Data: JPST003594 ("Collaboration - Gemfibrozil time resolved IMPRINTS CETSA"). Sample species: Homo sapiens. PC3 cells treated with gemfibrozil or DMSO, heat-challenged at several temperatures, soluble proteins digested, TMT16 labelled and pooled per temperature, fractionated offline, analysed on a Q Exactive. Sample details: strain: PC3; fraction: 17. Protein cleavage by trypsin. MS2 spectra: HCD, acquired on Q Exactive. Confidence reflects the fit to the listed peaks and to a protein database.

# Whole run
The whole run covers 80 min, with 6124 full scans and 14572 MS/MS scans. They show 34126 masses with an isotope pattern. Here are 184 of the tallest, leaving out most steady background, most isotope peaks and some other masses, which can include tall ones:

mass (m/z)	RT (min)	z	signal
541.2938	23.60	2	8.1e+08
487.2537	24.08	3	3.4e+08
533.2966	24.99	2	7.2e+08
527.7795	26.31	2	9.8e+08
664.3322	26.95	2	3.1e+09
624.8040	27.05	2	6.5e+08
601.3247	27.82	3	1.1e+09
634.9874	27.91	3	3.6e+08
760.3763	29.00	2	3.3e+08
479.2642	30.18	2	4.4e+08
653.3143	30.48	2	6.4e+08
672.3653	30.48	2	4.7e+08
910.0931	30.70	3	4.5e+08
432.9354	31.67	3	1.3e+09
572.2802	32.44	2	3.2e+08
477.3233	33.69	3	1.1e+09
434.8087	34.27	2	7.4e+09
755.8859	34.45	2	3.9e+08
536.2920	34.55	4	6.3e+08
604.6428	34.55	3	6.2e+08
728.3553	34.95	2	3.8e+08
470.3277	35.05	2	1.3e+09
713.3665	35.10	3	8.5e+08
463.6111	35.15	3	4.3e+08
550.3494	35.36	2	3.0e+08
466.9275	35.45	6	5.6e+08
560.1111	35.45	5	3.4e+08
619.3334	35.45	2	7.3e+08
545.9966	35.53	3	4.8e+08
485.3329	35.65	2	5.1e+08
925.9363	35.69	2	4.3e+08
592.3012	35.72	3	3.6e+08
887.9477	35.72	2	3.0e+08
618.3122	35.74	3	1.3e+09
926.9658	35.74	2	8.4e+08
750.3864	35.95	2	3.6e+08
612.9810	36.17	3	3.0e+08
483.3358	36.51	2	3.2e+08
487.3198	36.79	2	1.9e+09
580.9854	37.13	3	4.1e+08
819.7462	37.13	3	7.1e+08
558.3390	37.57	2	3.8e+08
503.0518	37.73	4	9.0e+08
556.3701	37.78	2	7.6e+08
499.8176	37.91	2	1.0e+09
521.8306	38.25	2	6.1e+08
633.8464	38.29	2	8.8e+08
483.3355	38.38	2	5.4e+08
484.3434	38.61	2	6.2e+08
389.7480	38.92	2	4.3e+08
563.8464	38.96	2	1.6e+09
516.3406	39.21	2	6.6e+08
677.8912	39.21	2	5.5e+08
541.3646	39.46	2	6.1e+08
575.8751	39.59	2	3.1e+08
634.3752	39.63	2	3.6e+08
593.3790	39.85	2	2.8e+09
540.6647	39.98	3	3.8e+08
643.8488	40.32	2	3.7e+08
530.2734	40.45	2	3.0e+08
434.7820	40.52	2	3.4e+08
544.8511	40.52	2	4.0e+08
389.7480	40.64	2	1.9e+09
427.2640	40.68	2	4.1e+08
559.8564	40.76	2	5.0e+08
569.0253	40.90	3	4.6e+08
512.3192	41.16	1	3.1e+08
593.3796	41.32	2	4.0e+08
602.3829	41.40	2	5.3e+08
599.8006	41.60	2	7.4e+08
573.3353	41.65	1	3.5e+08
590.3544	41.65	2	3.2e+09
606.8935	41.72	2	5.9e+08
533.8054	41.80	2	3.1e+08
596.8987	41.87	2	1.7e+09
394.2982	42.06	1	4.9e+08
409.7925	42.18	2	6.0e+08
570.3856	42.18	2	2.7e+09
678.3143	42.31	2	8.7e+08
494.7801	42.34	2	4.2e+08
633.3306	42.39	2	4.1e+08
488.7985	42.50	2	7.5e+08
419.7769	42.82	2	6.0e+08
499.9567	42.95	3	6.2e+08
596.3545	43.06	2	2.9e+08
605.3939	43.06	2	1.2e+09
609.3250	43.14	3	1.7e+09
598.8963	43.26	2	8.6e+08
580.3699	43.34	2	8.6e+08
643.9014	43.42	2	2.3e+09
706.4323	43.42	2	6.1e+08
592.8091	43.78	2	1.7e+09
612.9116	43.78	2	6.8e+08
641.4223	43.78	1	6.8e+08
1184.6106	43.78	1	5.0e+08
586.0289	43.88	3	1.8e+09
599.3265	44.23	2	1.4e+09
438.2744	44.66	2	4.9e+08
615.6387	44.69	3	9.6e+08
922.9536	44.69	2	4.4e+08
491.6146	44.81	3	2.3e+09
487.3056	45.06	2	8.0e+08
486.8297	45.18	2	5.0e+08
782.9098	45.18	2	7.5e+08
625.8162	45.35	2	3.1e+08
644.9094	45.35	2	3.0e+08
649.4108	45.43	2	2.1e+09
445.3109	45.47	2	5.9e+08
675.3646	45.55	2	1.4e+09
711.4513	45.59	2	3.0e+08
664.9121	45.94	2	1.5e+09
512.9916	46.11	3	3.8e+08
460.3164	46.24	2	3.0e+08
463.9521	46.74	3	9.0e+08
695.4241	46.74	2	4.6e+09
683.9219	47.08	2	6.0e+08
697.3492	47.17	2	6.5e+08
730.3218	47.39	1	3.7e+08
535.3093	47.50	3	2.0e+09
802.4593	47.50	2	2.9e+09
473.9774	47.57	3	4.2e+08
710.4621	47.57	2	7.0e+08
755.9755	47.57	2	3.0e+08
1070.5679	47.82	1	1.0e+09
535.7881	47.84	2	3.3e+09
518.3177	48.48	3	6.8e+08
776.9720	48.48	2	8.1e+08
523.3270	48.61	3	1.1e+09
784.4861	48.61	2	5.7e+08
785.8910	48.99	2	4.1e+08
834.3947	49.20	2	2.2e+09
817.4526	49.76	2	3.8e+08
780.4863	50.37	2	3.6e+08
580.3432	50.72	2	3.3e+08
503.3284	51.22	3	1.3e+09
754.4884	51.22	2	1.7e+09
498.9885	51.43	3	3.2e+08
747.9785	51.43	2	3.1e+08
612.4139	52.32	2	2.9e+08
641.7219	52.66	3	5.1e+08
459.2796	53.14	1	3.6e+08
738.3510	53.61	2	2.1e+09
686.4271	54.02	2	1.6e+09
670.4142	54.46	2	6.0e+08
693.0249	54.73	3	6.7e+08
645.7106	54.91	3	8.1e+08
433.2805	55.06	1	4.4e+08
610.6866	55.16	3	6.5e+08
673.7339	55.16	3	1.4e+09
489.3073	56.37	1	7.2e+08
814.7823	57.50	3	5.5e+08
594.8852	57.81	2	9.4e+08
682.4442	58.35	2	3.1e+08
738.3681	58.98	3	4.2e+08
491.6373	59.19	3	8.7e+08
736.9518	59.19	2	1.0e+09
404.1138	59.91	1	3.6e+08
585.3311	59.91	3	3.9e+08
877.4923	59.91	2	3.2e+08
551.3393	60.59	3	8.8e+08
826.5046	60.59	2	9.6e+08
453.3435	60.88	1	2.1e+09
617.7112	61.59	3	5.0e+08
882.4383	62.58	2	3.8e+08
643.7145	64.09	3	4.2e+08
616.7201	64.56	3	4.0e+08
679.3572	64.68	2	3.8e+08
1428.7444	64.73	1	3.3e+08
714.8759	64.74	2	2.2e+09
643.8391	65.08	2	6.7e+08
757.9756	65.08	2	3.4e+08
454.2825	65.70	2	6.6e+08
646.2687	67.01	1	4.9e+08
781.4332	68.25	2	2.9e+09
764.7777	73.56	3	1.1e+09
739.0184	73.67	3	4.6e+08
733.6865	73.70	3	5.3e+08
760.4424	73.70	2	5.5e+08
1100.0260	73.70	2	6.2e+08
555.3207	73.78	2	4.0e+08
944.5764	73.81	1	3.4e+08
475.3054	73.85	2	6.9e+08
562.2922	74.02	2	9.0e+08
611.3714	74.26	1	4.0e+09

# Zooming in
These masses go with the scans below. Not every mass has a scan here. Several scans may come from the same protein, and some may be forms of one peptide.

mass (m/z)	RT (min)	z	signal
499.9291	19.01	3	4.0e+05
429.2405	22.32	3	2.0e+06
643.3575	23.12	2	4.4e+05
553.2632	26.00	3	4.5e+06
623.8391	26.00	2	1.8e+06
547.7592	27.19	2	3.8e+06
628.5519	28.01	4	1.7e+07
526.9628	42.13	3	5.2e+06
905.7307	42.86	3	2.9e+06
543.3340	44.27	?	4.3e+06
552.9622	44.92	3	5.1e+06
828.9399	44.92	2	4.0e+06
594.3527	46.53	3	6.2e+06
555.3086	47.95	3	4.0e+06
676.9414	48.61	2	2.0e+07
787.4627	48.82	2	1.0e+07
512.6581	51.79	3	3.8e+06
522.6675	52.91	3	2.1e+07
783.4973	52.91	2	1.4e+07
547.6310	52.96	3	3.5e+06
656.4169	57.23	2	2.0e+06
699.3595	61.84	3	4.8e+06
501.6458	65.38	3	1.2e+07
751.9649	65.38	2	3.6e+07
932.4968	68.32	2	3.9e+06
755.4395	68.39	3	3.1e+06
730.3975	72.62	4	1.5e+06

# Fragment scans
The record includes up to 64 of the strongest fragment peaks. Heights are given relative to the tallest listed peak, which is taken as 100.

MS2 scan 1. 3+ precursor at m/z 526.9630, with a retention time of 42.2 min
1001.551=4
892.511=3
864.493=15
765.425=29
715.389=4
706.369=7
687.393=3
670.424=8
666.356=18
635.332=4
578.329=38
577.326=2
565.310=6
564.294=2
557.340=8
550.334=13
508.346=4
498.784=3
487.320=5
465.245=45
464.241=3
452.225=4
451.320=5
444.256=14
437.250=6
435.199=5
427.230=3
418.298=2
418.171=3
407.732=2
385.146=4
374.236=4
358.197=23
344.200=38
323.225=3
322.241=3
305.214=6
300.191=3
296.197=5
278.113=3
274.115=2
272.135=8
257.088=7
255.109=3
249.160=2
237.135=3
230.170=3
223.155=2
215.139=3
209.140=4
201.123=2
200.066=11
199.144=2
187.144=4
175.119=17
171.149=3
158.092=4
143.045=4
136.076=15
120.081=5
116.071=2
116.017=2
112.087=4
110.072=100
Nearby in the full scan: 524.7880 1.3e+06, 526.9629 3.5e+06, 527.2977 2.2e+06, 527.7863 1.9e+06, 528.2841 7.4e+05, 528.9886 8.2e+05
Peak assignments:
  110.07 imm H
  112.09 imm R-NH3
  136.08 imm Y
  158.09 y1-NH3+
  171.15 internal VV-CO
  175.12 y1+
  187.14 internal TL-CO
  199.14 internal VV
  201.12 internal VT
  209.14 internal HV-CO
  215.14 internal TL
  237.14 internal HV
  272.14 y2-NH3+
  278.11 internal YN
  300.19 internal VVT
  305.21 intact tag
  358.20 b3++
  407.73 b4++
  435.20 y3-NH3+
  437.25 a1+
  452.23 y3+
  465.25 b1+
  498.78 b6-H2O++
  550.33 a2+
  565.31 y4+
  578.33 b2+
  666.36 y5+
  687.39 a3+
  715.39 b3+
  765.43 y6+
  864.49 y7+
  1001.55 y8+
Likeliest peptide: [TMTpro]-C[Carbamidomethyl]LHVVTLYNR [99%]

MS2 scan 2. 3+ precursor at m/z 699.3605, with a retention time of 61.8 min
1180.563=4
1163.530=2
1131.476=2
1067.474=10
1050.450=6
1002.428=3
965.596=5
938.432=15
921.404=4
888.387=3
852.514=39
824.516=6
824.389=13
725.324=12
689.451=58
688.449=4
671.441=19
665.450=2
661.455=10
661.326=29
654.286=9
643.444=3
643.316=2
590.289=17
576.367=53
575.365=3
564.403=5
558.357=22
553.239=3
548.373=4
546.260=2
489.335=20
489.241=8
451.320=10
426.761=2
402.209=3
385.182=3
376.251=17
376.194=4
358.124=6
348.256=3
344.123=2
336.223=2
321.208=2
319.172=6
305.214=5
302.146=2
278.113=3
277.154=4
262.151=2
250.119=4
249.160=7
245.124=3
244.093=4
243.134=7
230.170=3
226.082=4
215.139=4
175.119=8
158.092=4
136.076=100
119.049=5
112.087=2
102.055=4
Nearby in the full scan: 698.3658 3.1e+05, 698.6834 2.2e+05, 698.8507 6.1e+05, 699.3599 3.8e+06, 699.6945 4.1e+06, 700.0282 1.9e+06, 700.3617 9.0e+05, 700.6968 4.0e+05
Peak assignments:
  102.06 imm E
  112.09 imm R-NH3
  136.08 imm Y
  158.09 y1-NH3+
  175.12 y1+
  215.14 internal LE-CO
  226.08 internal EN-H2O
  243.13 internal LE
  244.09 internal EN
  245.12 y2-NH3+
  249.16 internal IY-CO
  250.12 internal NY-CO
  262.15 y2+
  277.15 internal IY
  278.11 internal NY
  302.15 y3-NH3+
  305.21 intact tag
  319.17 y3+
  348.26 a1+
  376.25 b1+
  402.21 y4-CH4SO+
  489.24 y5-CH4SO+
  489.34 b2+
  548.37 a3+
  553.24 y5+
  558.36 b3-H2O+
  576.37 b3+
  590.29 y6-CH4SO+
  654.29 y6+
  661.33 y7-CH4SO+
  661.46 a4+
  671.44 b4-H2O+
  689.45 b4+
  725.32 y7+
  824.39 y8-CH4SO+
  824.52 a5+
  852.51 b5+
  888.39 y8+
  938.43 y9-CH4SO+
  965.60 b6+
  1002.43 y9+
  1067.47 y10-CH4SO+
  1131.48 y10+
  1180.56 y11-CH4SO+
Likeliest peptide: [TMTpro]-ALSIYLENYATSM[Oxidation]GSR [99%]

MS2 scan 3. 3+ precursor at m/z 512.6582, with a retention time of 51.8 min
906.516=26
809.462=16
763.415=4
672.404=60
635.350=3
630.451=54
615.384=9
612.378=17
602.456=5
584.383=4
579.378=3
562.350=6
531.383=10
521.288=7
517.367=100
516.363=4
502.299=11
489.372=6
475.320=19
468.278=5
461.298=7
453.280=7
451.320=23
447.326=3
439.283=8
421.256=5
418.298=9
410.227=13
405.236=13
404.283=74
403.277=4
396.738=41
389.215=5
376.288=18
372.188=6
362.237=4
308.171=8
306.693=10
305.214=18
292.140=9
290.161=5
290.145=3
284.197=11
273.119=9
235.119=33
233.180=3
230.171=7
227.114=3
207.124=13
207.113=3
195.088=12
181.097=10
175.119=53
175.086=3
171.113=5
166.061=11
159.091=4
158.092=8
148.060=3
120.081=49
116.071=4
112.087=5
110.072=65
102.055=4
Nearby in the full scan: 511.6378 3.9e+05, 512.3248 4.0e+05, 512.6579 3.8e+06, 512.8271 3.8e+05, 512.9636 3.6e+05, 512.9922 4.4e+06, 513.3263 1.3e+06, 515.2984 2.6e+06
Peak assignments:
  102.06 imm E
  305.21 intact tag
  376.29 a1+
  404.28 b1+
  405.24 y4++
  451.32 y1+
  489.37 a2+
  517.37 b2+
  562.35 y2-NH3+
  579.38 y2+
  602.46 a3+
  630.45 b3+
  809.46 y4+
  906.52 y5+
Likeliest peptide: [TMTpro]-VLLPETQK[TMTpro] [98%]

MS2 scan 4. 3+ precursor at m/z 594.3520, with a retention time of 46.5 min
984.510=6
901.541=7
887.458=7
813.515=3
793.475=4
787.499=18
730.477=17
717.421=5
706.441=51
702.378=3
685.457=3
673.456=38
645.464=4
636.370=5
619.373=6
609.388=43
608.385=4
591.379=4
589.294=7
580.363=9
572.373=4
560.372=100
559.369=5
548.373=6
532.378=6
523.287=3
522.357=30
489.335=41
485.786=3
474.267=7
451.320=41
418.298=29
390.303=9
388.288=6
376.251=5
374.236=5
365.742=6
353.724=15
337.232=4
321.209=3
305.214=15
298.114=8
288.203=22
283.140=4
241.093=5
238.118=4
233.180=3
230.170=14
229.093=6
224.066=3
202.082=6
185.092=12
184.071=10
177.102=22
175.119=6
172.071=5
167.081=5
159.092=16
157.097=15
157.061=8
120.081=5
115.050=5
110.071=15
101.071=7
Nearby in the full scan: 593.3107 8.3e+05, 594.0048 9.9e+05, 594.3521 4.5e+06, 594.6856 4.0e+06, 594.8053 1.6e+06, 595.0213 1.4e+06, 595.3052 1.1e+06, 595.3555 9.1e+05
Peak assignments:
  115.05 internal GG
  157.10 internal SP-CO
  167.08 internal SP-H2O
  172.07 internal GN
  184.07 internal NS-H2O
  185.09 internal SP
  202.08 internal NS
  229.09 internal GGN
  305.21 intact tag
  353.72 y4++
  390.30 a1+
  418.30 b1+
  451.32 y1+
  489.34 b2+
  522.36 y2+
  532.38 a3+
  560.37 b3+
  591.38 y3-H2O+
  609.39 y3+
  645.46 a4+
  673.46 b4+
  706.44 y4+
  730.48 b5+
  787.50 b6+
  793.48 y5+
  901.54 b7+
Likeliest peptide: [TMTpro]-LAALGGNSSPSAK[TMTpro] [99%]

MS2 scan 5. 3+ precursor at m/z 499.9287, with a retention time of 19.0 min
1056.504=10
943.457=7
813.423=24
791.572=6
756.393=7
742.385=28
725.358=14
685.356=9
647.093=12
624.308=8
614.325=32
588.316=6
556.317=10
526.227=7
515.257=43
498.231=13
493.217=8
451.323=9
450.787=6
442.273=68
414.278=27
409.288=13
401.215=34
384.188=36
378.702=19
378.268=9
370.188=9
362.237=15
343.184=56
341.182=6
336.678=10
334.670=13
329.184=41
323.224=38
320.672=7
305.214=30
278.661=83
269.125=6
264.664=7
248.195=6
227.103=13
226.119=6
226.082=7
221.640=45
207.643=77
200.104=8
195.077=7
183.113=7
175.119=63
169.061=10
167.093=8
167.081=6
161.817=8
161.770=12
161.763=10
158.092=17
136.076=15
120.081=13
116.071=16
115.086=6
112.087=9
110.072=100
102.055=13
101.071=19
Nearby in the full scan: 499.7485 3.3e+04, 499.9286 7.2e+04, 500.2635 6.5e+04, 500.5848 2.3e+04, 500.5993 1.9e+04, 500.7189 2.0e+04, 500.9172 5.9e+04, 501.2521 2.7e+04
Peak assignments:
  101.07 imm Q
  102.06 imm E
  110.07 imm H
  112.09 imm R-NH3
  158.09 y1-NH3+
  175.12 y1+
  200.10 internal AQ
  221.64 b1++
  227.10 internal PE
  278.66 b2++
  305.21 intact tag
  334.67 b3-NH3++
  343.18 b3++
  370.19 b4-NH3++
  378.70 b4++
  384.19 y3-NH3+
  401.22 y3+
  414.28 a1+
  442.27 b1+
  498.23 y4-NH3+
  515.26 y4+
  556.32 b2+
  614.33 y5+
  685.36 b3+
  725.36 y6-NH3+
  742.39 y6+
  756.39 b4+
  813.42 y7+
  1056.50 y9+
Likeliest peptide: [TMTpro]-HNEAQVNPER [99%]

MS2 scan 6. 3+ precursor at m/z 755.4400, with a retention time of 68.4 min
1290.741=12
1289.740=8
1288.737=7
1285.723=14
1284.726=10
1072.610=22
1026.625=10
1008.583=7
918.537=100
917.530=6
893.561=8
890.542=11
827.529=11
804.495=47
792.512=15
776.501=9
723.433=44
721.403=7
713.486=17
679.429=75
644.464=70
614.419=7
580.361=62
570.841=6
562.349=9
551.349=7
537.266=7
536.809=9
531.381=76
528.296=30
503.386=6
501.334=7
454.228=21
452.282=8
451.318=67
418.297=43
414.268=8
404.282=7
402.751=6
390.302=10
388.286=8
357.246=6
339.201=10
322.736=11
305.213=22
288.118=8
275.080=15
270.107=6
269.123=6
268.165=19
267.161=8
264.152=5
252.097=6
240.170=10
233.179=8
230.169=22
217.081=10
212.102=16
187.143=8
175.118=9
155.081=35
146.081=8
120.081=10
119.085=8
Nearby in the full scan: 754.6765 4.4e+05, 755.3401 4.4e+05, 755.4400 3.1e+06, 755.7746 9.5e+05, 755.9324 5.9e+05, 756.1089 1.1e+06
Peak assignments:
  155.08 internal PG
  212.10 internal NP
  217.08 internal DT
  268.17 internal PGL
  269.12 internal NPG
  270.11 internal ADT-H2O
  275.08 internal C[Carbamidomethyl]N
  288.12 internal ADT
  305.21 intact tag
  339.20 internal PGLA
  390.30 a1+
  418.30 b1+
  451.32 y1+
  454.23 internal PGLAD
  503.39 a2+
  531.38 b2+
  562.35 y2-H2O+
  580.36 y2+
  644.46 b3+
  679.43 y3+
  776.50 a4+
  792.51 y4+
  804.50 b4+
  890.54 a5+
  893.56 y5+
  918.54 b5+
  1008.58 y6+
  1072.61 b7+
Likeliest peptide: [TMTpro]-LLLC[Carbamidomethyl]NPGLADTIVEK[TMTpro] [90%]

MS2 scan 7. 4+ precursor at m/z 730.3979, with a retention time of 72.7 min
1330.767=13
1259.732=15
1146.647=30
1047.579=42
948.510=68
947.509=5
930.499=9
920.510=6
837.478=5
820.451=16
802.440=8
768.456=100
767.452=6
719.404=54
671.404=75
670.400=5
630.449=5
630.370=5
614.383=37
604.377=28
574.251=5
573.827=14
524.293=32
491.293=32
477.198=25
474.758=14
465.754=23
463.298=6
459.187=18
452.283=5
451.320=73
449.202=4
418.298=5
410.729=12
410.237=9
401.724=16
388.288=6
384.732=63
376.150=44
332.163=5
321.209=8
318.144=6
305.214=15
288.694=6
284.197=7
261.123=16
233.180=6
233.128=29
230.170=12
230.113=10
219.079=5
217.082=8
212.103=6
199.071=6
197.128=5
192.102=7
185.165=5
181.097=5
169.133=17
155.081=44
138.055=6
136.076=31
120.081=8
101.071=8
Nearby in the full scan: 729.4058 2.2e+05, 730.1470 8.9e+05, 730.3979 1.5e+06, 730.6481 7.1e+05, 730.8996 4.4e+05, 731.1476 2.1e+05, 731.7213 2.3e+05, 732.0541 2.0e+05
Peak assignments:
  101.07 imm Q
  136.08 imm Y
  155.08 internal PG
  169.13 internal PV-CO
  197.13 internal PV
  199.07 internal DT-H2O
  212.10 internal TQ-H2O
  217.08 internal DT
  219.08 internal AM[Oxidation]
  230.11 internal TQ
  233.13 internal PY-CO
  261.12 internal PY
  284.20 internal VLA
  305.21 intact tag
  318.14 internal PGY
  332.16 internal LAM[Oxidation]
  376.15 internal PYD
  384.73 y4++
  451.32 y1+
  463.30 a1+
  477.20 internal PYDT
  491.29 b1+
  574.25 internal PYDTP
  604.38 b2+
  614.38 y2+
  671.40 y3+
  719.40 b3+
  768.46 y4+
  802.44 b4-H2O+
  820.45 b4+
  920.51 a5+
  930.50 b5-H2O+
  948.51 b5+
  1047.58 b6+
  1146.65 b7+
  1259.73 b8+
  1330.77 b9+
Likeliest peptide: [TMTpro]-WLDTQVVLAM[Oxidation]PYDTPVPGYK[TMTpro] selected as M+1 [95%]

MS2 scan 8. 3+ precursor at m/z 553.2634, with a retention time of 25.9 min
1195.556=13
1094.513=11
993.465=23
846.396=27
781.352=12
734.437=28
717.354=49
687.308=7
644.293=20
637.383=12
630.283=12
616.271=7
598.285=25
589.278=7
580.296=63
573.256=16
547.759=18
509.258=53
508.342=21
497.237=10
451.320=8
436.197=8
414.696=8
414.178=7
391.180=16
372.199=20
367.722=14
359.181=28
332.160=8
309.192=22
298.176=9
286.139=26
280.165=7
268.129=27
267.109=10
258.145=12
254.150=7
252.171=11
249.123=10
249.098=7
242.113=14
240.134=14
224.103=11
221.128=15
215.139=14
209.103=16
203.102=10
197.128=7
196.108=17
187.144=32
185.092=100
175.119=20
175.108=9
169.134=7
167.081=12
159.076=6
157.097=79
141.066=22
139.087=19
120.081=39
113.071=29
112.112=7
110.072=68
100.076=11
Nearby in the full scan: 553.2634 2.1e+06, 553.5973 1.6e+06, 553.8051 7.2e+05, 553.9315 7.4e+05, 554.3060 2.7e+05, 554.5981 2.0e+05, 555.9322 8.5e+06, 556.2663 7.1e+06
Peak assignments: -
Likeliest peptide: no confident match

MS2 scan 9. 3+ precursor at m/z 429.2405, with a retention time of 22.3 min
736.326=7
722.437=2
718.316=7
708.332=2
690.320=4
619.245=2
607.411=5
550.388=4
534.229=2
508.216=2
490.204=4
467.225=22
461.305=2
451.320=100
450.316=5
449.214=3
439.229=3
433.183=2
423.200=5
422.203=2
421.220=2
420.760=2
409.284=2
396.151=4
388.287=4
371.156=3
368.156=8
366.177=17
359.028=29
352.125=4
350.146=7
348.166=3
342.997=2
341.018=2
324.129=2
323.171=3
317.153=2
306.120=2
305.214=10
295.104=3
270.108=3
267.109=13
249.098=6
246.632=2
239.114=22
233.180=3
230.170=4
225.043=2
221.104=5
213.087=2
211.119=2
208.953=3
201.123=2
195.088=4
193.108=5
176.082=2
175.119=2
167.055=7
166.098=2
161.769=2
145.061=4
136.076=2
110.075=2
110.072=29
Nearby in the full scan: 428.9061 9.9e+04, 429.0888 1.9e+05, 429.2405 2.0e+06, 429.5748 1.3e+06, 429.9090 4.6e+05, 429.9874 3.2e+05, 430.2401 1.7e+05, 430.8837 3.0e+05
Peak assignments:
  110.07 imm H
  201.12 a2+
  211.12 internal HT-CO
  213.09 internal PD
  221.10 internal HT-H2O
  239.11 internal HT
  249.10 internal EH-H2O
  267.11 internal EH
  270.11 internal PDG
  305.21 intact tag
  348.17 b3-H2O+
  350.15 internal EHT-H2O
  366.18 b3+
  368.16 internal EHT
  371.16 internal TPDG
  439.23 a4+
  449.21 b4-H2O+
  451.32 y1+
  467.23 b4+
  550.39 y2+
  607.41 y3+
  708.33 a7+
  718.32 b7-H2O+
  722.44 y4+
  736.33 b7+
Likeliest peptide: VEHTPDGVK[TMTpro] [99%]

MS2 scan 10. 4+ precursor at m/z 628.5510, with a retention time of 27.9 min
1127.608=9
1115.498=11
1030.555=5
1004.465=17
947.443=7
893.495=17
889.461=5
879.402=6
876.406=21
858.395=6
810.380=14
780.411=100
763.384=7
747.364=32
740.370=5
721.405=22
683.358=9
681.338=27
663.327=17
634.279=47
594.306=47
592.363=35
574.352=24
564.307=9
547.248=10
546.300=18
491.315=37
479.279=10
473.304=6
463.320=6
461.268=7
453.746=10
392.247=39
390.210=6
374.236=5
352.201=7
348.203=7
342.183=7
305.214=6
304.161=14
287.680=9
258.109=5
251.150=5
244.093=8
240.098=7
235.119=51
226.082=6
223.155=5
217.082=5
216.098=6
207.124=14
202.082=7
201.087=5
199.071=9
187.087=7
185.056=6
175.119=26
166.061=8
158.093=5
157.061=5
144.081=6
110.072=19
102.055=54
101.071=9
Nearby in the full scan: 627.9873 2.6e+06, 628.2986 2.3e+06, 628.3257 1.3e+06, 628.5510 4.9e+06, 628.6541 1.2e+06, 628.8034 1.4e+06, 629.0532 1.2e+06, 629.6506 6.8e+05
Peak assignments:
  101.07 imm Q
  102.06 imm E
  110.07 imm H
  158.09 y1-NH3+
  175.12 y1+
  199.07 internal SE-H2O
  202.08 internal SN
  207.12 internal PH-CO
  216.10 internal SQ
  217.08 internal SE
  223.16 internal HL-CO
  226.08 internal NE-H2O
  235.12 internal PH
  244.09 internal NE
  251.15 internal HL
  305.21 intact tag
  342.18 y6++
  348.20 internal PHL
  390.21 y3+
  392.25 b1+
  461.27 b2-H2O+
  479.28 b2+
  546.30 y5+
  564.31 y10++
  594.31 b3+
  663.33 b4-H2O+
  681.34 b4+
  683.36 y6+
  763.38 y7-NH3+
  780.41 y7+
  810.38 b5+
  879.40 b6-H2O+
  893.50 y8+
  1030.56 y9+
  1127.61 y10+
Likeliest peptide: [TMTpro]-SSDSESNENEPHLPHGVSQR selected as M+1 [98%]

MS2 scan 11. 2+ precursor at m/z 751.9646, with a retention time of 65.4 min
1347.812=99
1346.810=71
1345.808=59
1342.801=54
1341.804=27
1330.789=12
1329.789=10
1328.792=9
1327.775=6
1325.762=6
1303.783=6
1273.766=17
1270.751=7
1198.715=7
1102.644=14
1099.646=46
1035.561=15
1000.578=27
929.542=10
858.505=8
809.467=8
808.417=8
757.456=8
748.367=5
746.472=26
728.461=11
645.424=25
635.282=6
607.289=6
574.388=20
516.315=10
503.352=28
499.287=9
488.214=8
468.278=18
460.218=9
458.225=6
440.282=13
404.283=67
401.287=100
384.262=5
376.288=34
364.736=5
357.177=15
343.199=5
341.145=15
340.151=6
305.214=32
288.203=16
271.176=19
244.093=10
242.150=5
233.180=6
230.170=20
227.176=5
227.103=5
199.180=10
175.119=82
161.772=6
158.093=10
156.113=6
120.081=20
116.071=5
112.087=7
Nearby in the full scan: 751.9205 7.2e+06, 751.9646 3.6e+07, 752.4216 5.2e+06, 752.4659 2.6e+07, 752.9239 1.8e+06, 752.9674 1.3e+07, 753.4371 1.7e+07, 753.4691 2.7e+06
Peak assignments:
  112.09 imm R-NH3
  158.09 y1-NH3+
  175.12 y1+
  199.18 internal II-CO
  227.18 internal II
  242.15 internal LQ
  244.09 internal QD
  271.18 y2-NH3+
  288.20 y2+
  305.21 intact tag
  343.20 internal TLQ
  357.18 internal LQD
  376.29 a1+
  384.26 y3-NH3+
  401.29 y3+
  404.28 b1+
  458.23 internal TLQD
  499.29 y4-NH3+
  503.35 b2+
  516.32 y4+
  574.39 b3+
  645.42 b4+
  728.46 b5-H2O+
  746.47 b5+
  757.46 y6+
  858.51 y7+
  929.54 y8+
  1000.58 y9+
  1099.65 y10+
  1102.64 b8+
Likeliest peptide: [TMTpro]-VVAATLQDIIR [99%]

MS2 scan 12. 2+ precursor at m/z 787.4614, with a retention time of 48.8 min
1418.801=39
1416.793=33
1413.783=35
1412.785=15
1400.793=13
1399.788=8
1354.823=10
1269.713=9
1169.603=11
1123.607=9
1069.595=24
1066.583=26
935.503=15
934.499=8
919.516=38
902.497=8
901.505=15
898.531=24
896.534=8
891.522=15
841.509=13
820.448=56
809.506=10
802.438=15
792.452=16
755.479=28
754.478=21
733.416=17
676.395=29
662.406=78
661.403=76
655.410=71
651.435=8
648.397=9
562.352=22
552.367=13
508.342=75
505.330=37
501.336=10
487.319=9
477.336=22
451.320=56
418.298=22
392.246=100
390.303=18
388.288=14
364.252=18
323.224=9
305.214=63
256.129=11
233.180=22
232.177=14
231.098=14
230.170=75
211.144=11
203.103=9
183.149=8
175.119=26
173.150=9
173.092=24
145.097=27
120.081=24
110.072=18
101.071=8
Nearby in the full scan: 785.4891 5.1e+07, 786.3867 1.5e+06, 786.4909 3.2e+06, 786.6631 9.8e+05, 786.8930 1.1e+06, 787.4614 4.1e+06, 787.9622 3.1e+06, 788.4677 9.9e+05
Peak assignments:
  120.08 imm F
  305.21 intact tag
  364.25 a1+
  392.25 b1+
  451.32 y1+
  477.34 a2+
  487.32 b2-H2O+
  505.33 b2+
  508.34 y2+
  562.35 b3+
  648.40 a4+
  655.41 y3+
  676.40 b4+
  733.42 b5+
  754.48 y4+
  792.45 a6+
  802.44 b6-H2O+
  820.45 b6+
  841.51 y5+
  891.52 a7+
  898.53 y6+
  901.51 b7-H2O+
  902.50 b7-NH3+
  919.52 b7+
  1066.58 b8+
  1069.60 y8+
  1123.61 b9+
Likeliest peptide: [TMTpro]-SIGNGSVFGK[TMTpro] [99%]

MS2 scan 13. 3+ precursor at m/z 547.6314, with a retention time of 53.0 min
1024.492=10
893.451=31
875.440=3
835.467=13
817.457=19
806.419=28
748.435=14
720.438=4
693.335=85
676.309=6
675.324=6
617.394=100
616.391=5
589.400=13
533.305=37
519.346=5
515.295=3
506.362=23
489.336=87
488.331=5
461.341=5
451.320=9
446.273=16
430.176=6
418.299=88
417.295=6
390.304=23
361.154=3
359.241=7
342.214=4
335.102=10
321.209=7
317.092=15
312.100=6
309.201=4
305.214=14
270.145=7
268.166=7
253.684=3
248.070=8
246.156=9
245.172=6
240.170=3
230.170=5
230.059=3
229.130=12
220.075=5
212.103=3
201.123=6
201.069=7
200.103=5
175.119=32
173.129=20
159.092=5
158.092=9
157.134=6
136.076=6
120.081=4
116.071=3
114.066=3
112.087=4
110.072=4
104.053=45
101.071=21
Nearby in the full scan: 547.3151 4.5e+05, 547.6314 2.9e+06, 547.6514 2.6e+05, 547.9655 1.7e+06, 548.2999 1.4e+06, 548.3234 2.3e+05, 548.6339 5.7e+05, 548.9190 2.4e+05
Peak assignments:
  101.07 imm Q
  104.05 imm M
  112.09 imm R-NH3
  158.09 y1-NH3+
  173.13 internal SI-CO
  175.12 y1+
  200.10 internal AQ
  201.12 internal SI
  220.08 internal C[Carbamidomethyl]S-CO
  229.13 y2-NH3+
  230.06 internal C[Carbamidomethyl]S-H2O
  246.16 y2+
  248.07 internal C[Carbamidomethyl]S
  305.21 intact tag
  317.09 internal C[Carbamidomethyl]SS-H2O
  335.10 internal C[Carbamidomethyl]SS
  342.21 y3-NH3+
  359.24 y3+
  361.15 internal SIC[Carbamidomethyl]
  390.30 a1+
  418.30 b1+
  446.27 y4+
  461.34 a2+
  489.34 b2+
  515.30 y5-H2O+
  533.31 y5+
  589.40 a3+
  617.39 b3+
  675.32 y6-H2O+
  676.31 y6-NH3+
  693.34 y6+
  720.44 a4+
  748.44 b4+
  806.42 y7+
  817.46 b5-H2O+
  835.47 b5+
  875.44 y8-H2O+
  893.45 y8+
  1024.49 y9+
Likeliest peptide: [TMTpro]-LAQMSIC[Carbamidomethyl]SSLAR [99%]

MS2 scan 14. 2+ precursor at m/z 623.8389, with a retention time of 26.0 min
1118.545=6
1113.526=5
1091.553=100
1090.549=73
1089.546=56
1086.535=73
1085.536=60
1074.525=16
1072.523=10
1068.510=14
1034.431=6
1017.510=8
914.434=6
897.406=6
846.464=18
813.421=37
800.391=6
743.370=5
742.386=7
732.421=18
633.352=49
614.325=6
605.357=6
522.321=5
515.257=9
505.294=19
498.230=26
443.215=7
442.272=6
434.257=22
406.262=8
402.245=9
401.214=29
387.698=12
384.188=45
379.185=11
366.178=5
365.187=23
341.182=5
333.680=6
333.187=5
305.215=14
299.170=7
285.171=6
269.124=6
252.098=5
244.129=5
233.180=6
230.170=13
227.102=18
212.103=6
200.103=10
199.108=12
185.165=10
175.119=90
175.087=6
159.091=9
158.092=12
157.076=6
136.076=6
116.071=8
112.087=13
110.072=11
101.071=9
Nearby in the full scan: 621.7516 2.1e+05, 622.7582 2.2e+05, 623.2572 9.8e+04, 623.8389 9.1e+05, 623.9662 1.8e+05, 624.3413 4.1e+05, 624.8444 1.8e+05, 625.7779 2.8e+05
Compared with scan 5, the neutral mass is about 251.10 Da lighter. Shared peaks include that scan's y1+, y3+, y4+, y5+, y6+ and y7+. Shifted by that mass: scan 5's b3+ to 434.26 (b1+ here), b4+ to 505.29 (b2+ here).
Peak assignments:
  101.07 imm Q
  112.09 imm R-NH3
  158.09 y1-NH3+
  175.12 y1+
  299.17 internal AQV
  305.22 intact tag
  384.19 y3-NH3+
  401.21 y3+
  406.26 a1+
  434.26 b1+
  498.23 y4-NH3+
  505.29 b2+
  515.26 y4+
  605.36 a3+
  614.33 y5+
  633.35 b3+
  732.42 b4+
  742.39 y6+
  813.42 y7+
  846.46 b5+
Likeliest peptide: [TMTpro]-EAQVNPER [99%]

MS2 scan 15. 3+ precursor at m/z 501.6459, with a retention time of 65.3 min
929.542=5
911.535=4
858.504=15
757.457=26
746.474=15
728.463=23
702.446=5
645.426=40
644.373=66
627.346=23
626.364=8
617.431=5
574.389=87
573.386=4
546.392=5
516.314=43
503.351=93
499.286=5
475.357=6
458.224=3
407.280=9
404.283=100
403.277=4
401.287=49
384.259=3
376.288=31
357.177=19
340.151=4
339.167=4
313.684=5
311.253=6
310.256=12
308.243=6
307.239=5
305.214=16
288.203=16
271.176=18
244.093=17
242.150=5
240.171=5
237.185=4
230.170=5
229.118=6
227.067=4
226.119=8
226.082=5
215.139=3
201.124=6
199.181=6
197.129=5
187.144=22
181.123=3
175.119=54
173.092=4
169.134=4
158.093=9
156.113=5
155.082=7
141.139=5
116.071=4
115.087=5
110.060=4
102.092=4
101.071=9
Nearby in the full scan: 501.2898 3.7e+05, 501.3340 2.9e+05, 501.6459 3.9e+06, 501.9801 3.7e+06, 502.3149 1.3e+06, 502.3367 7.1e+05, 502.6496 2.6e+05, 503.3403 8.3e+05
The same neutral mass as scan 11, in a different charge state and at about the same time. The peaks in common include scan 11's b5+, y1+, y2+, y3+, y4+, y6+, y7+ and y8+.
Peak assignments:
  101.07 imm Q
  155.08 internal AT-H2O
  158.09 y1-NH3+
  173.09 internal AT
  175.12 y1+
  187.14 internal TL-CO
  197.13 internal TL-H2O
  201.12 internal DI-CO
  215.14 internal TL
  229.12 internal DI
  242.15 internal LQ
  244.09 internal QD
  271.18 y2-NH3+
  288.20 y2+
  305.21 intact tag
  313.68 y5-H2O++
  357.18 internal LQD
  376.29 a1+
  384.26 y3-NH3+
  401.29 y3+
  404.28 b1+
  458.22 internal TLQD
  475.36 a2+
  499.29 y4-NH3+
  503.35 b2+
  516.31 y4+
  546.39 a3+
  574.39 b3+
  617.43 a4+
  626.36 y5-H2O+
  627.35 y5-NH3+
  644.37 y5+
  645.43 b4+
  728.46 b5-H2O+
  746.47 b5+
  757.46 y6+
  858.50 y7+
  911.54 y8-H2O+
  929.54 y8+
Likeliest peptide: [TMTpro]-VVAATLQDIIR [99%]

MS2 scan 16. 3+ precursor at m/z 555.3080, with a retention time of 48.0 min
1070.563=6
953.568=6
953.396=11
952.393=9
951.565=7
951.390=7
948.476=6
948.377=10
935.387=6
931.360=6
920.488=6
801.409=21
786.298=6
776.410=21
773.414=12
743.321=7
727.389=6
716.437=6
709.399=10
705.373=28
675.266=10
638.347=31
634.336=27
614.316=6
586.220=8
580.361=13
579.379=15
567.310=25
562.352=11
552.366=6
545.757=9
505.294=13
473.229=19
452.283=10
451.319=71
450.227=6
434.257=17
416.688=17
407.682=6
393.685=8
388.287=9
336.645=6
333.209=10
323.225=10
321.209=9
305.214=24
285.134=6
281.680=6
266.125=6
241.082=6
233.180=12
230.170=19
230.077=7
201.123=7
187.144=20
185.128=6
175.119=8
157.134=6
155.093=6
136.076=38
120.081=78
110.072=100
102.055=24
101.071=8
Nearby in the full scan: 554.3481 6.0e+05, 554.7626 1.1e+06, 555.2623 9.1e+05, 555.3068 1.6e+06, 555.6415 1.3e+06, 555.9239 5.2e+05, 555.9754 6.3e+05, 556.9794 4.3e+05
Peak assignments:
  101.07 imm Q
  110.07 imm H
  120.08 imm F
  136.08 imm Y
  266.13 internal HQ
  281.68 y2-NH3++
  285.13 internal FH
  305.21 intact tag
  451.32 y1+
  452.28 b1+
  562.35 y2-NH3+
  567.31 b2+
  579.38 y2+
  638.35 b3+
  716.44 y3+
  773.41 a4+
  801.41 b4+
  920.49 a5+
  948.48 b5+
Likeliest peptide: [TMTpro]-FDAYFHQK[TMTpro] [99%]

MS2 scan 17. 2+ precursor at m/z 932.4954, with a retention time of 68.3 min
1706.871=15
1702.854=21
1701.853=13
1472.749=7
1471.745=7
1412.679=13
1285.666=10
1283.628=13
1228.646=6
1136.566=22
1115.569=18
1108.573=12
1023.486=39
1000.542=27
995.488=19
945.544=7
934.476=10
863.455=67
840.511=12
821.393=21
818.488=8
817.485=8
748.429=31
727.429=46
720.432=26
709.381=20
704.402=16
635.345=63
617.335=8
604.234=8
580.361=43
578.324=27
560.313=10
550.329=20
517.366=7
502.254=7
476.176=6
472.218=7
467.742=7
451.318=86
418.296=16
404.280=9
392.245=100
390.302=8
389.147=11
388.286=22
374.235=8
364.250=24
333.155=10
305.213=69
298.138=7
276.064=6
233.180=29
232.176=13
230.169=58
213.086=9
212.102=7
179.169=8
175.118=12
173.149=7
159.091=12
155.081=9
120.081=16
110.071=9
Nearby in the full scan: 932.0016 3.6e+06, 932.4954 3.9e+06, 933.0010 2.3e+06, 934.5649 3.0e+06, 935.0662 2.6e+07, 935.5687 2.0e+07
Peak assignments:
  120.08 imm F
  159.09 imm W
  276.06 internal DC[Carbamidomethyl]
  305.21 intact tag
  364.25 a1+
  389.15 internal IDC[Carbamidomethyl]
  392.25 b1+
  451.32 y1+
  472.22 internal WGID
  550.33 a2+
  560.31 b2-H2O+
  578.32 b2+
  580.36 y2+
  617.34 b3-H2O+
  635.35 b3+
  720.43 a4+
  727.43 y3+
  748.43 b4+
  840.51 y4+
  863.46 b5+
  995.49 a6+
  1000.54 y5+
  1023.49 b6+
  1108.57 a7+
  1115.57 y6+
  1136.57 b7+
  1228.65 y7+
  1283.63 b8+
  1285.67 y8+
  1412.68 b9+
  1471.75 y9+
  1472.75 y9+ iso1
Likeliest peptide: [TMTpro]-SWGIDC[Carbamidomethyl]LFEK[TMTpro] selected as M+1 [90%]

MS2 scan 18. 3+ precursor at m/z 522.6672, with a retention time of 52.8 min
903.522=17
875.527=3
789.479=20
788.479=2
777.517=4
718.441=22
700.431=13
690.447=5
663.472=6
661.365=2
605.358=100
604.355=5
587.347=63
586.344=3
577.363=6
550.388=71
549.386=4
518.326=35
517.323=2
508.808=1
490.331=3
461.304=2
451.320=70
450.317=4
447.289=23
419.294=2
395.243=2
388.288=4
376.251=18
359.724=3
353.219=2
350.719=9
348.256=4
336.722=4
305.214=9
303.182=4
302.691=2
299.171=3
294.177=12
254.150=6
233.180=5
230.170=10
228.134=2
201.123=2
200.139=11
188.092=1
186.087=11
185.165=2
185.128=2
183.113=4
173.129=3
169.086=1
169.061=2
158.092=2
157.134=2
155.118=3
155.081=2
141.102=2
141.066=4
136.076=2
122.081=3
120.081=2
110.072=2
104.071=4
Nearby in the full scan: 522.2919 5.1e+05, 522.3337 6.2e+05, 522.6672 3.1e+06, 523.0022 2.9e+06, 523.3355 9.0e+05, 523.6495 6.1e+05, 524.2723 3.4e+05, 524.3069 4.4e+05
Peak assignments:
  157.13 internal IA-CO
  158.09 internal AN-CO
  173.13 internal SI-CO
  183.11 internal SI-H2O
  185.13 internal IA
  186.09 internal AN
  200.14 internal NI-CO
  201.12 internal SI
  228.13 internal NI
  299.17 internal IAN
  305.21 intact tag
  348.26 a1+
  376.25 b1+
  419.29 a2+
  447.29 b2+
  451.32 y1+
  490.33 a3+
  518.33 b3+
  550.39 y2+
  577.36 a4+
  587.35 b4-H2O+
  605.36 b4+
  663.47 y3+
  690.45 a5+
  700.43 b5-H2O+
  718.44 b5+
  777.52 y4+
  789.48 b6+
  875.53 a7+
  903.52 b7+
Likeliest peptide: [TMTpro]-AAASIANIVK[TMTpro] [99%]

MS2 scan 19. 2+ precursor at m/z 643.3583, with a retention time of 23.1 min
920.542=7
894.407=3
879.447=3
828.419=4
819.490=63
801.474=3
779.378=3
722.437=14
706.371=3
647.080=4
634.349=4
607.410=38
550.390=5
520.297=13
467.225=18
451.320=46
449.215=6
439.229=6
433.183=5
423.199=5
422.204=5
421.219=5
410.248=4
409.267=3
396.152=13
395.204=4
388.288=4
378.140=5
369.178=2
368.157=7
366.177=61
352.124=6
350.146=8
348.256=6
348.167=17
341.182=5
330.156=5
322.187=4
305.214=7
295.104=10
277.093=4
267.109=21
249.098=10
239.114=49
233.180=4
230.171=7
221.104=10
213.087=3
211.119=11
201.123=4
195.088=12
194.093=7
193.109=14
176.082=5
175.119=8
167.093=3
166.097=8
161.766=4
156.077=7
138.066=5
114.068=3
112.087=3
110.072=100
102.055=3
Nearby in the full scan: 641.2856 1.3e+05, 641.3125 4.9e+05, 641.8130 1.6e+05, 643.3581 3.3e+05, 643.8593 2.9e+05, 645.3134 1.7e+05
The same neutral mass as scan 9, in a different charge state. Shared peaks include scan 9's b3+, b4+, y1+, y2+, y3+ and y4+.
Peak assignments:
  102.06 imm E
  110.07 imm H
  201.12 a2+
  211.12 internal HT-CO
  213.09 internal PD
  221.10 internal HT-H2O
  239.11 internal HT
  249.10 internal EH-H2O
  267.11 internal EH
  305.21 intact tag
  348.17 b3-H2O+
  350.15 internal EHT-H2O
  366.18 b3+
  368.16 internal EHT
  369.18 internal PDGV
  410.25 y5++
  439.23 a4+
  449.22 b4-H2O+
  451.32 y1+
  467.23 b4+
  520.30 y7-H2O++
  550.39 y2+
  607.41 y3+
  634.35 prec-H2O++
  722.44 y4+
  801.47 y5-H2O+
  819.49 y5+
  920.54 y6+
Likeliest peptide: VEHTPDGVK[TMTpro] [99%]

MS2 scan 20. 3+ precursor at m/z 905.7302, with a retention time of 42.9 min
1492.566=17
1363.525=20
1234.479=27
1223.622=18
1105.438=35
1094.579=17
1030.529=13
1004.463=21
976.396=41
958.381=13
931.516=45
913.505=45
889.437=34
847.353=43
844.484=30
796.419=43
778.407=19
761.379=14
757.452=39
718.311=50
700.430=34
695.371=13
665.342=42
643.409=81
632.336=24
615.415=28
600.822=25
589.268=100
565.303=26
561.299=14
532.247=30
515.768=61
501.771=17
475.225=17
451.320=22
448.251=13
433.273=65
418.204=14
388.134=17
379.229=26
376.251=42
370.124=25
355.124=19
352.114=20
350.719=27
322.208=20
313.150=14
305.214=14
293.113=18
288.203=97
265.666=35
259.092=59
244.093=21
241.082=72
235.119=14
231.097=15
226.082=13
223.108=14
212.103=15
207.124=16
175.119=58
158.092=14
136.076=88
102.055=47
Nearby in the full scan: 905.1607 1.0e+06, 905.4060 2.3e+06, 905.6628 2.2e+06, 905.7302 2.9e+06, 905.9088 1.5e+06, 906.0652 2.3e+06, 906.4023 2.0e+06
Peak assignments:
  102.06 imm E
  136.08 imm Y
  158.09 y1-NH3+
  175.12 y1+
  226.08 internal EGG-H2O
  231.10 internal EE-CO
  241.08 internal EE-H2O
  244.09 internal EGG
  259.09 internal EE
  293.11 internal YE
  305.21 intact tag
  370.12 internal EEE-H2O
  376.25 b1+
  388.13 internal EEE
  418.20 y4+
  433.27 b2+
  475.23 y5+
  532.25 y6+
  589.27 y7+
  615.42 a4+
  643.41 b4+
  700.43 b5+
  718.31 y8+
  757.45 b6+
  844.48 b7+
  847.35 y9+
  913.51 b8-H2O+
  931.52 b8+
  958.38 y10-H2O+
  976.40 y10+
  1094.58 b9+
  1105.44 y11+
  1223.62 b10+
  1234.48 y12+
  1363.53 y13+
  1492.57 y14+
Likeliest peptide: [TMTpro]-AGPLGGSSYEEEEEEEEGGGGGER [99%]

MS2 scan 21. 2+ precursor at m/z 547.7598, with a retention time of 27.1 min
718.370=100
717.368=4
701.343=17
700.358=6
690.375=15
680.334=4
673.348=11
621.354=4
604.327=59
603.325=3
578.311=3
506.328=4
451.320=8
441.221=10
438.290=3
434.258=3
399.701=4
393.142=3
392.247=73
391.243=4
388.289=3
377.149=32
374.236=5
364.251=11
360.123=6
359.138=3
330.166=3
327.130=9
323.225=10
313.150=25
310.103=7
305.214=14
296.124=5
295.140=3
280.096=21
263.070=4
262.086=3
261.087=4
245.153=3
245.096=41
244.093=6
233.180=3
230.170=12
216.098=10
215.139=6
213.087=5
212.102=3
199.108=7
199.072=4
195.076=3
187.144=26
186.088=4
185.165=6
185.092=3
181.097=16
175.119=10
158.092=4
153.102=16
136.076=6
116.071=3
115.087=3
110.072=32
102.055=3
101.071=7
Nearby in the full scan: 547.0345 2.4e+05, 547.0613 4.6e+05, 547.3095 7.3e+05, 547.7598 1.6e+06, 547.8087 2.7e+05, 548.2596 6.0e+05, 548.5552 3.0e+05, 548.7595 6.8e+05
Peak assignments:
  185.09 internal PD-CO
  212.10 internal NP
  213.09 internal PD
  216.10 y2-CH4SO+
  245.10 internal PM[Oxidation]
  262.09 y2-H2O+
  263.07 y2-NH3+
  280.10 y2+
  305.21 intact tag
  313.15 y3-CH4SO+
  327.13 internal PDN
  359.14 y3-H2O+
  360.12 y3-NH3+
  364.25 a1+
  377.15 y3+
  392.25 b1+
  604.33 b3+
  690.38 a4+
  700.36 b4-H2O+
  701.34 b4-NH3+
  718.37 b4+
Likeliest peptide: [TMTpro]-SPDNPM[Oxidation]N [95%]

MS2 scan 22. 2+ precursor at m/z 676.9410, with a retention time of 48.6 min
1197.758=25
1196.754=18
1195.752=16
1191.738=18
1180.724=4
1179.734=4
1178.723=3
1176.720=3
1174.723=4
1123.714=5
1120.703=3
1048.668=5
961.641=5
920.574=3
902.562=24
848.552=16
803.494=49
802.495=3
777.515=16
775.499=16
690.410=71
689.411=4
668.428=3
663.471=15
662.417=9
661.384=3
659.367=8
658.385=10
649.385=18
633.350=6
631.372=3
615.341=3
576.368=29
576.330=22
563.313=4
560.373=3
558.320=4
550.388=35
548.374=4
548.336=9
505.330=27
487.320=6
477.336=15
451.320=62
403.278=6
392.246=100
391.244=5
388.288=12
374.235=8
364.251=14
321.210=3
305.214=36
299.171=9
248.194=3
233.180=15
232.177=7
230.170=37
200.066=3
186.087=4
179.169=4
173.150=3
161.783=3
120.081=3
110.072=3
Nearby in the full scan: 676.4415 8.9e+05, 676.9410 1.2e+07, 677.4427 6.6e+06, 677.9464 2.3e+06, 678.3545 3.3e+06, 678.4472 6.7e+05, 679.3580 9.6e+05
Relative to scan 18, the neutral mass is about 213.11 Da lighter. Recurring here: scan 18's y1+, y2+, y3+ and y4+. Shifted by that mass: that scan's b4+ to 392.25 (b1+ here), b5+ to 505.33 (b2+ here), b6+ to 576.37 (b3+ here), b7+ to 690.41 (b4+ here).
Peak assignments:
  186.09 internal AN
  299.17 internal IAN
  305.21 intact tag
  364.25 a1+
  392.25 b1+
  451.32 y1+
  477.34 a2+
  487.32 b2-H2O+
  505.33 b2+
  548.37 a3+
  550.39 y2+
  576.37 b3+
  662.42 a4+
  663.47 y3+
  668.43 prec-NH3++
  690.41 b4+
  775.50 a5+
  777.52 y4+
  803.49 b5+
  848.55 y5+
  902.56 b6+
  961.64 y6+
Likeliest peptide: [TMTpro]-SIANIVK[TMTpro] [99%]

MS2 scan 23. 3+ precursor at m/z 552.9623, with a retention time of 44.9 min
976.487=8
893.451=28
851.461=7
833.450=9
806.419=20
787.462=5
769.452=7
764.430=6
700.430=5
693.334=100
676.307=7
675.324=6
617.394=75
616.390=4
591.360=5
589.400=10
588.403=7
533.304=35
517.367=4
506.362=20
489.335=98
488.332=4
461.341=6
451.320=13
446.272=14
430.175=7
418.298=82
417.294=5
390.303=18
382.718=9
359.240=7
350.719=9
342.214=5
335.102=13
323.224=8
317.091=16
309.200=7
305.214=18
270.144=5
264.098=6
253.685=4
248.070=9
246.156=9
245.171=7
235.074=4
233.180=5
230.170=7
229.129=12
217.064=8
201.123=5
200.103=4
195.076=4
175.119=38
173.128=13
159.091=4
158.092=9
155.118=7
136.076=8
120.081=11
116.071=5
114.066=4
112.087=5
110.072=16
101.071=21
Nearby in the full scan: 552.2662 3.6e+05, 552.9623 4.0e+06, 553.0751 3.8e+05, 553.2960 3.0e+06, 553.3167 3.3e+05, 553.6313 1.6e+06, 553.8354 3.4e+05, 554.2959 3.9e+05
Compared with scan 13, the neutral mass is about 15.99 Da heavier. Recurring here: that scan's y1+, y2+, y3+, y4+, y5+, y6+, y7+ and y8+. Moved by the same mass: scan 13's b4+ to 764.43, b5+ to 851.46.
Peak assignments:
  101.07 imm Q
  112.09 imm R-NH3
  158.09 y1-NH3+
  173.13 internal SI-CO
  175.12 y1+
  200.10 internal AQ
  201.12 internal SI
  217.06 internal M[Oxidation]S-H2O
  229.13 y2-NH3+
  235.07 internal M[Oxidation]S
  246.16 y2+
  248.07 internal C[Carbamidomethyl]S
  305.21 intact tag
  317.09 internal C[Carbamidomethyl]SS-H2O
  335.10 internal C[Carbamidomethyl]SS
  342.21 y3-NH3+
  359.24 y3+
  390.30 a1+
  418.30 b1+
  446.27 y4+
  461.34 a2+
  489.34 b2+
  533.30 y5+
  589.40 a3+
  617.39 b3+
  675.32 y6-H2O+
  676.31 y6-NH3+
  693.33 y6+
  700.43 b4-CH4SO+
  764.43 b4+
  787.46 b5-CH4SO+
  806.42 y7+
  833.45 b5-H2O+
  851.46 b5+
  893.45 y8+
  976.49 y9-CH4SO+
Likeliest peptide: [TMTpro]-LAQM[Oxidation]SIC[Carbamidomethyl]SSLAR [99%]

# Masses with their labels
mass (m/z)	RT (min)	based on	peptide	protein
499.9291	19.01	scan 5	[TMTpro]-HNEAQVNPER	TCP1
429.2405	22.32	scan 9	VEHTPDGVK[TMTpro]	PYGB
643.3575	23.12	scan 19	VEHTPDGVK[TMTpro]	PYGB
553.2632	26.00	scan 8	unlabelled	-
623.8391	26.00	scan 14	[TMTpro]-EAQVNPER	TCP1
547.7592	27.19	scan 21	[TMTpro]-SPDNPM[Oxidation]N	CCDC124
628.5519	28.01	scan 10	[TMTpro]-SSDSESNENEPHLPHGVSQR selected as M+1	ELAC2
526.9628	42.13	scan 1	[TMTpro]-C[Carbamidomethyl]LHVVTLYNR	PYGB
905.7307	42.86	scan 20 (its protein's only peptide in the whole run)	[TMTpro]-AGPLGGSSYEEEEEEEEGGGGGER	NECTIN1 (rests on one peptide)
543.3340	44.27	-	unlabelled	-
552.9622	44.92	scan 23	[TMTpro]-LAQM[Oxidation]SIC[Carbamidomethyl]SSLAR	BPNT1
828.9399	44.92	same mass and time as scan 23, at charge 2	[TMTpro]-LAQM[Oxidation]SIC[Carbamidomethyl]SSLAR	BPNT1
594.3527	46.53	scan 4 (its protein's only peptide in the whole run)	[TMTpro]-LAALGGNSSPSAK[TMTpro]	RPLP2 (rests on one peptide)
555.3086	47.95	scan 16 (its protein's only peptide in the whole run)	[TMTpro]-FDAYFHQK[TMTpro]	CHKA (rests on one peptide)
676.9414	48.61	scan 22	[TMTpro]-SIANIVK[TMTpro]	TCP1
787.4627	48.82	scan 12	[TMTpro]-SIGNGSVFGK[TMTpro]	MDH1
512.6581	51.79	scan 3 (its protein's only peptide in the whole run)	[TMTpro]-VLLPETQK[TMTpro]	C22orf31 (rests on one peptide)
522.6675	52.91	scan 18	[TMTpro]-AAASIANIVK[TMTpro]	TCP1
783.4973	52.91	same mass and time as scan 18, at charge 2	[TMTpro]-AAASIANIVK[TMTpro]	TCP1
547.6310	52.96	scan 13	[TMTpro]-LAQMSIC[Carbamidomethyl]SSLAR	BPNT1
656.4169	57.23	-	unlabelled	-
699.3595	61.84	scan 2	[TMTpro]-ALSIYLENYATSM[Oxidation]GSR	TCP1
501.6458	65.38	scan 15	[TMTpro]-VVAATLQDIIR	PYGB (or a close relative)
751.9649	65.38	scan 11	[TMTpro]-VVAATLQDIIR	PYGB (or a close relative)
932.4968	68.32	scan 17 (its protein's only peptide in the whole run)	[TMTpro]-SWGIDC[Carbamidomethyl]LFEK[TMTpro] selected as M+1	TPMT (rests on one peptide)
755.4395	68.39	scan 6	[TMTpro]-LLLC[Carbamidomethyl]NPGLADTIVEK[TMTpro]	PYGB
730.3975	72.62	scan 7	[TMTpro]-WLDTQVVLAM[Oxidation]PYDTPVPGYK[TMTpro] selected as M+1	PYGB

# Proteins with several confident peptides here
- Scans 1, 6, 7, 9, 11, 15 and 19: 5 peptides of Glycogen phosphorylase, brain form (PYGB, P11216). These scans cover residues 207-235, 300-310, 493-507 and 581-590 of its 843 residues. 1 of the peptides could also come from a close relative.
- Scans 2, 5, 14, 18 and 22: 5 peptides of T-complex protein 1 subunit alpha (TCP1, P17987). These scans cover residues 24-33, 418-433 and 471-480 of its 556 residues.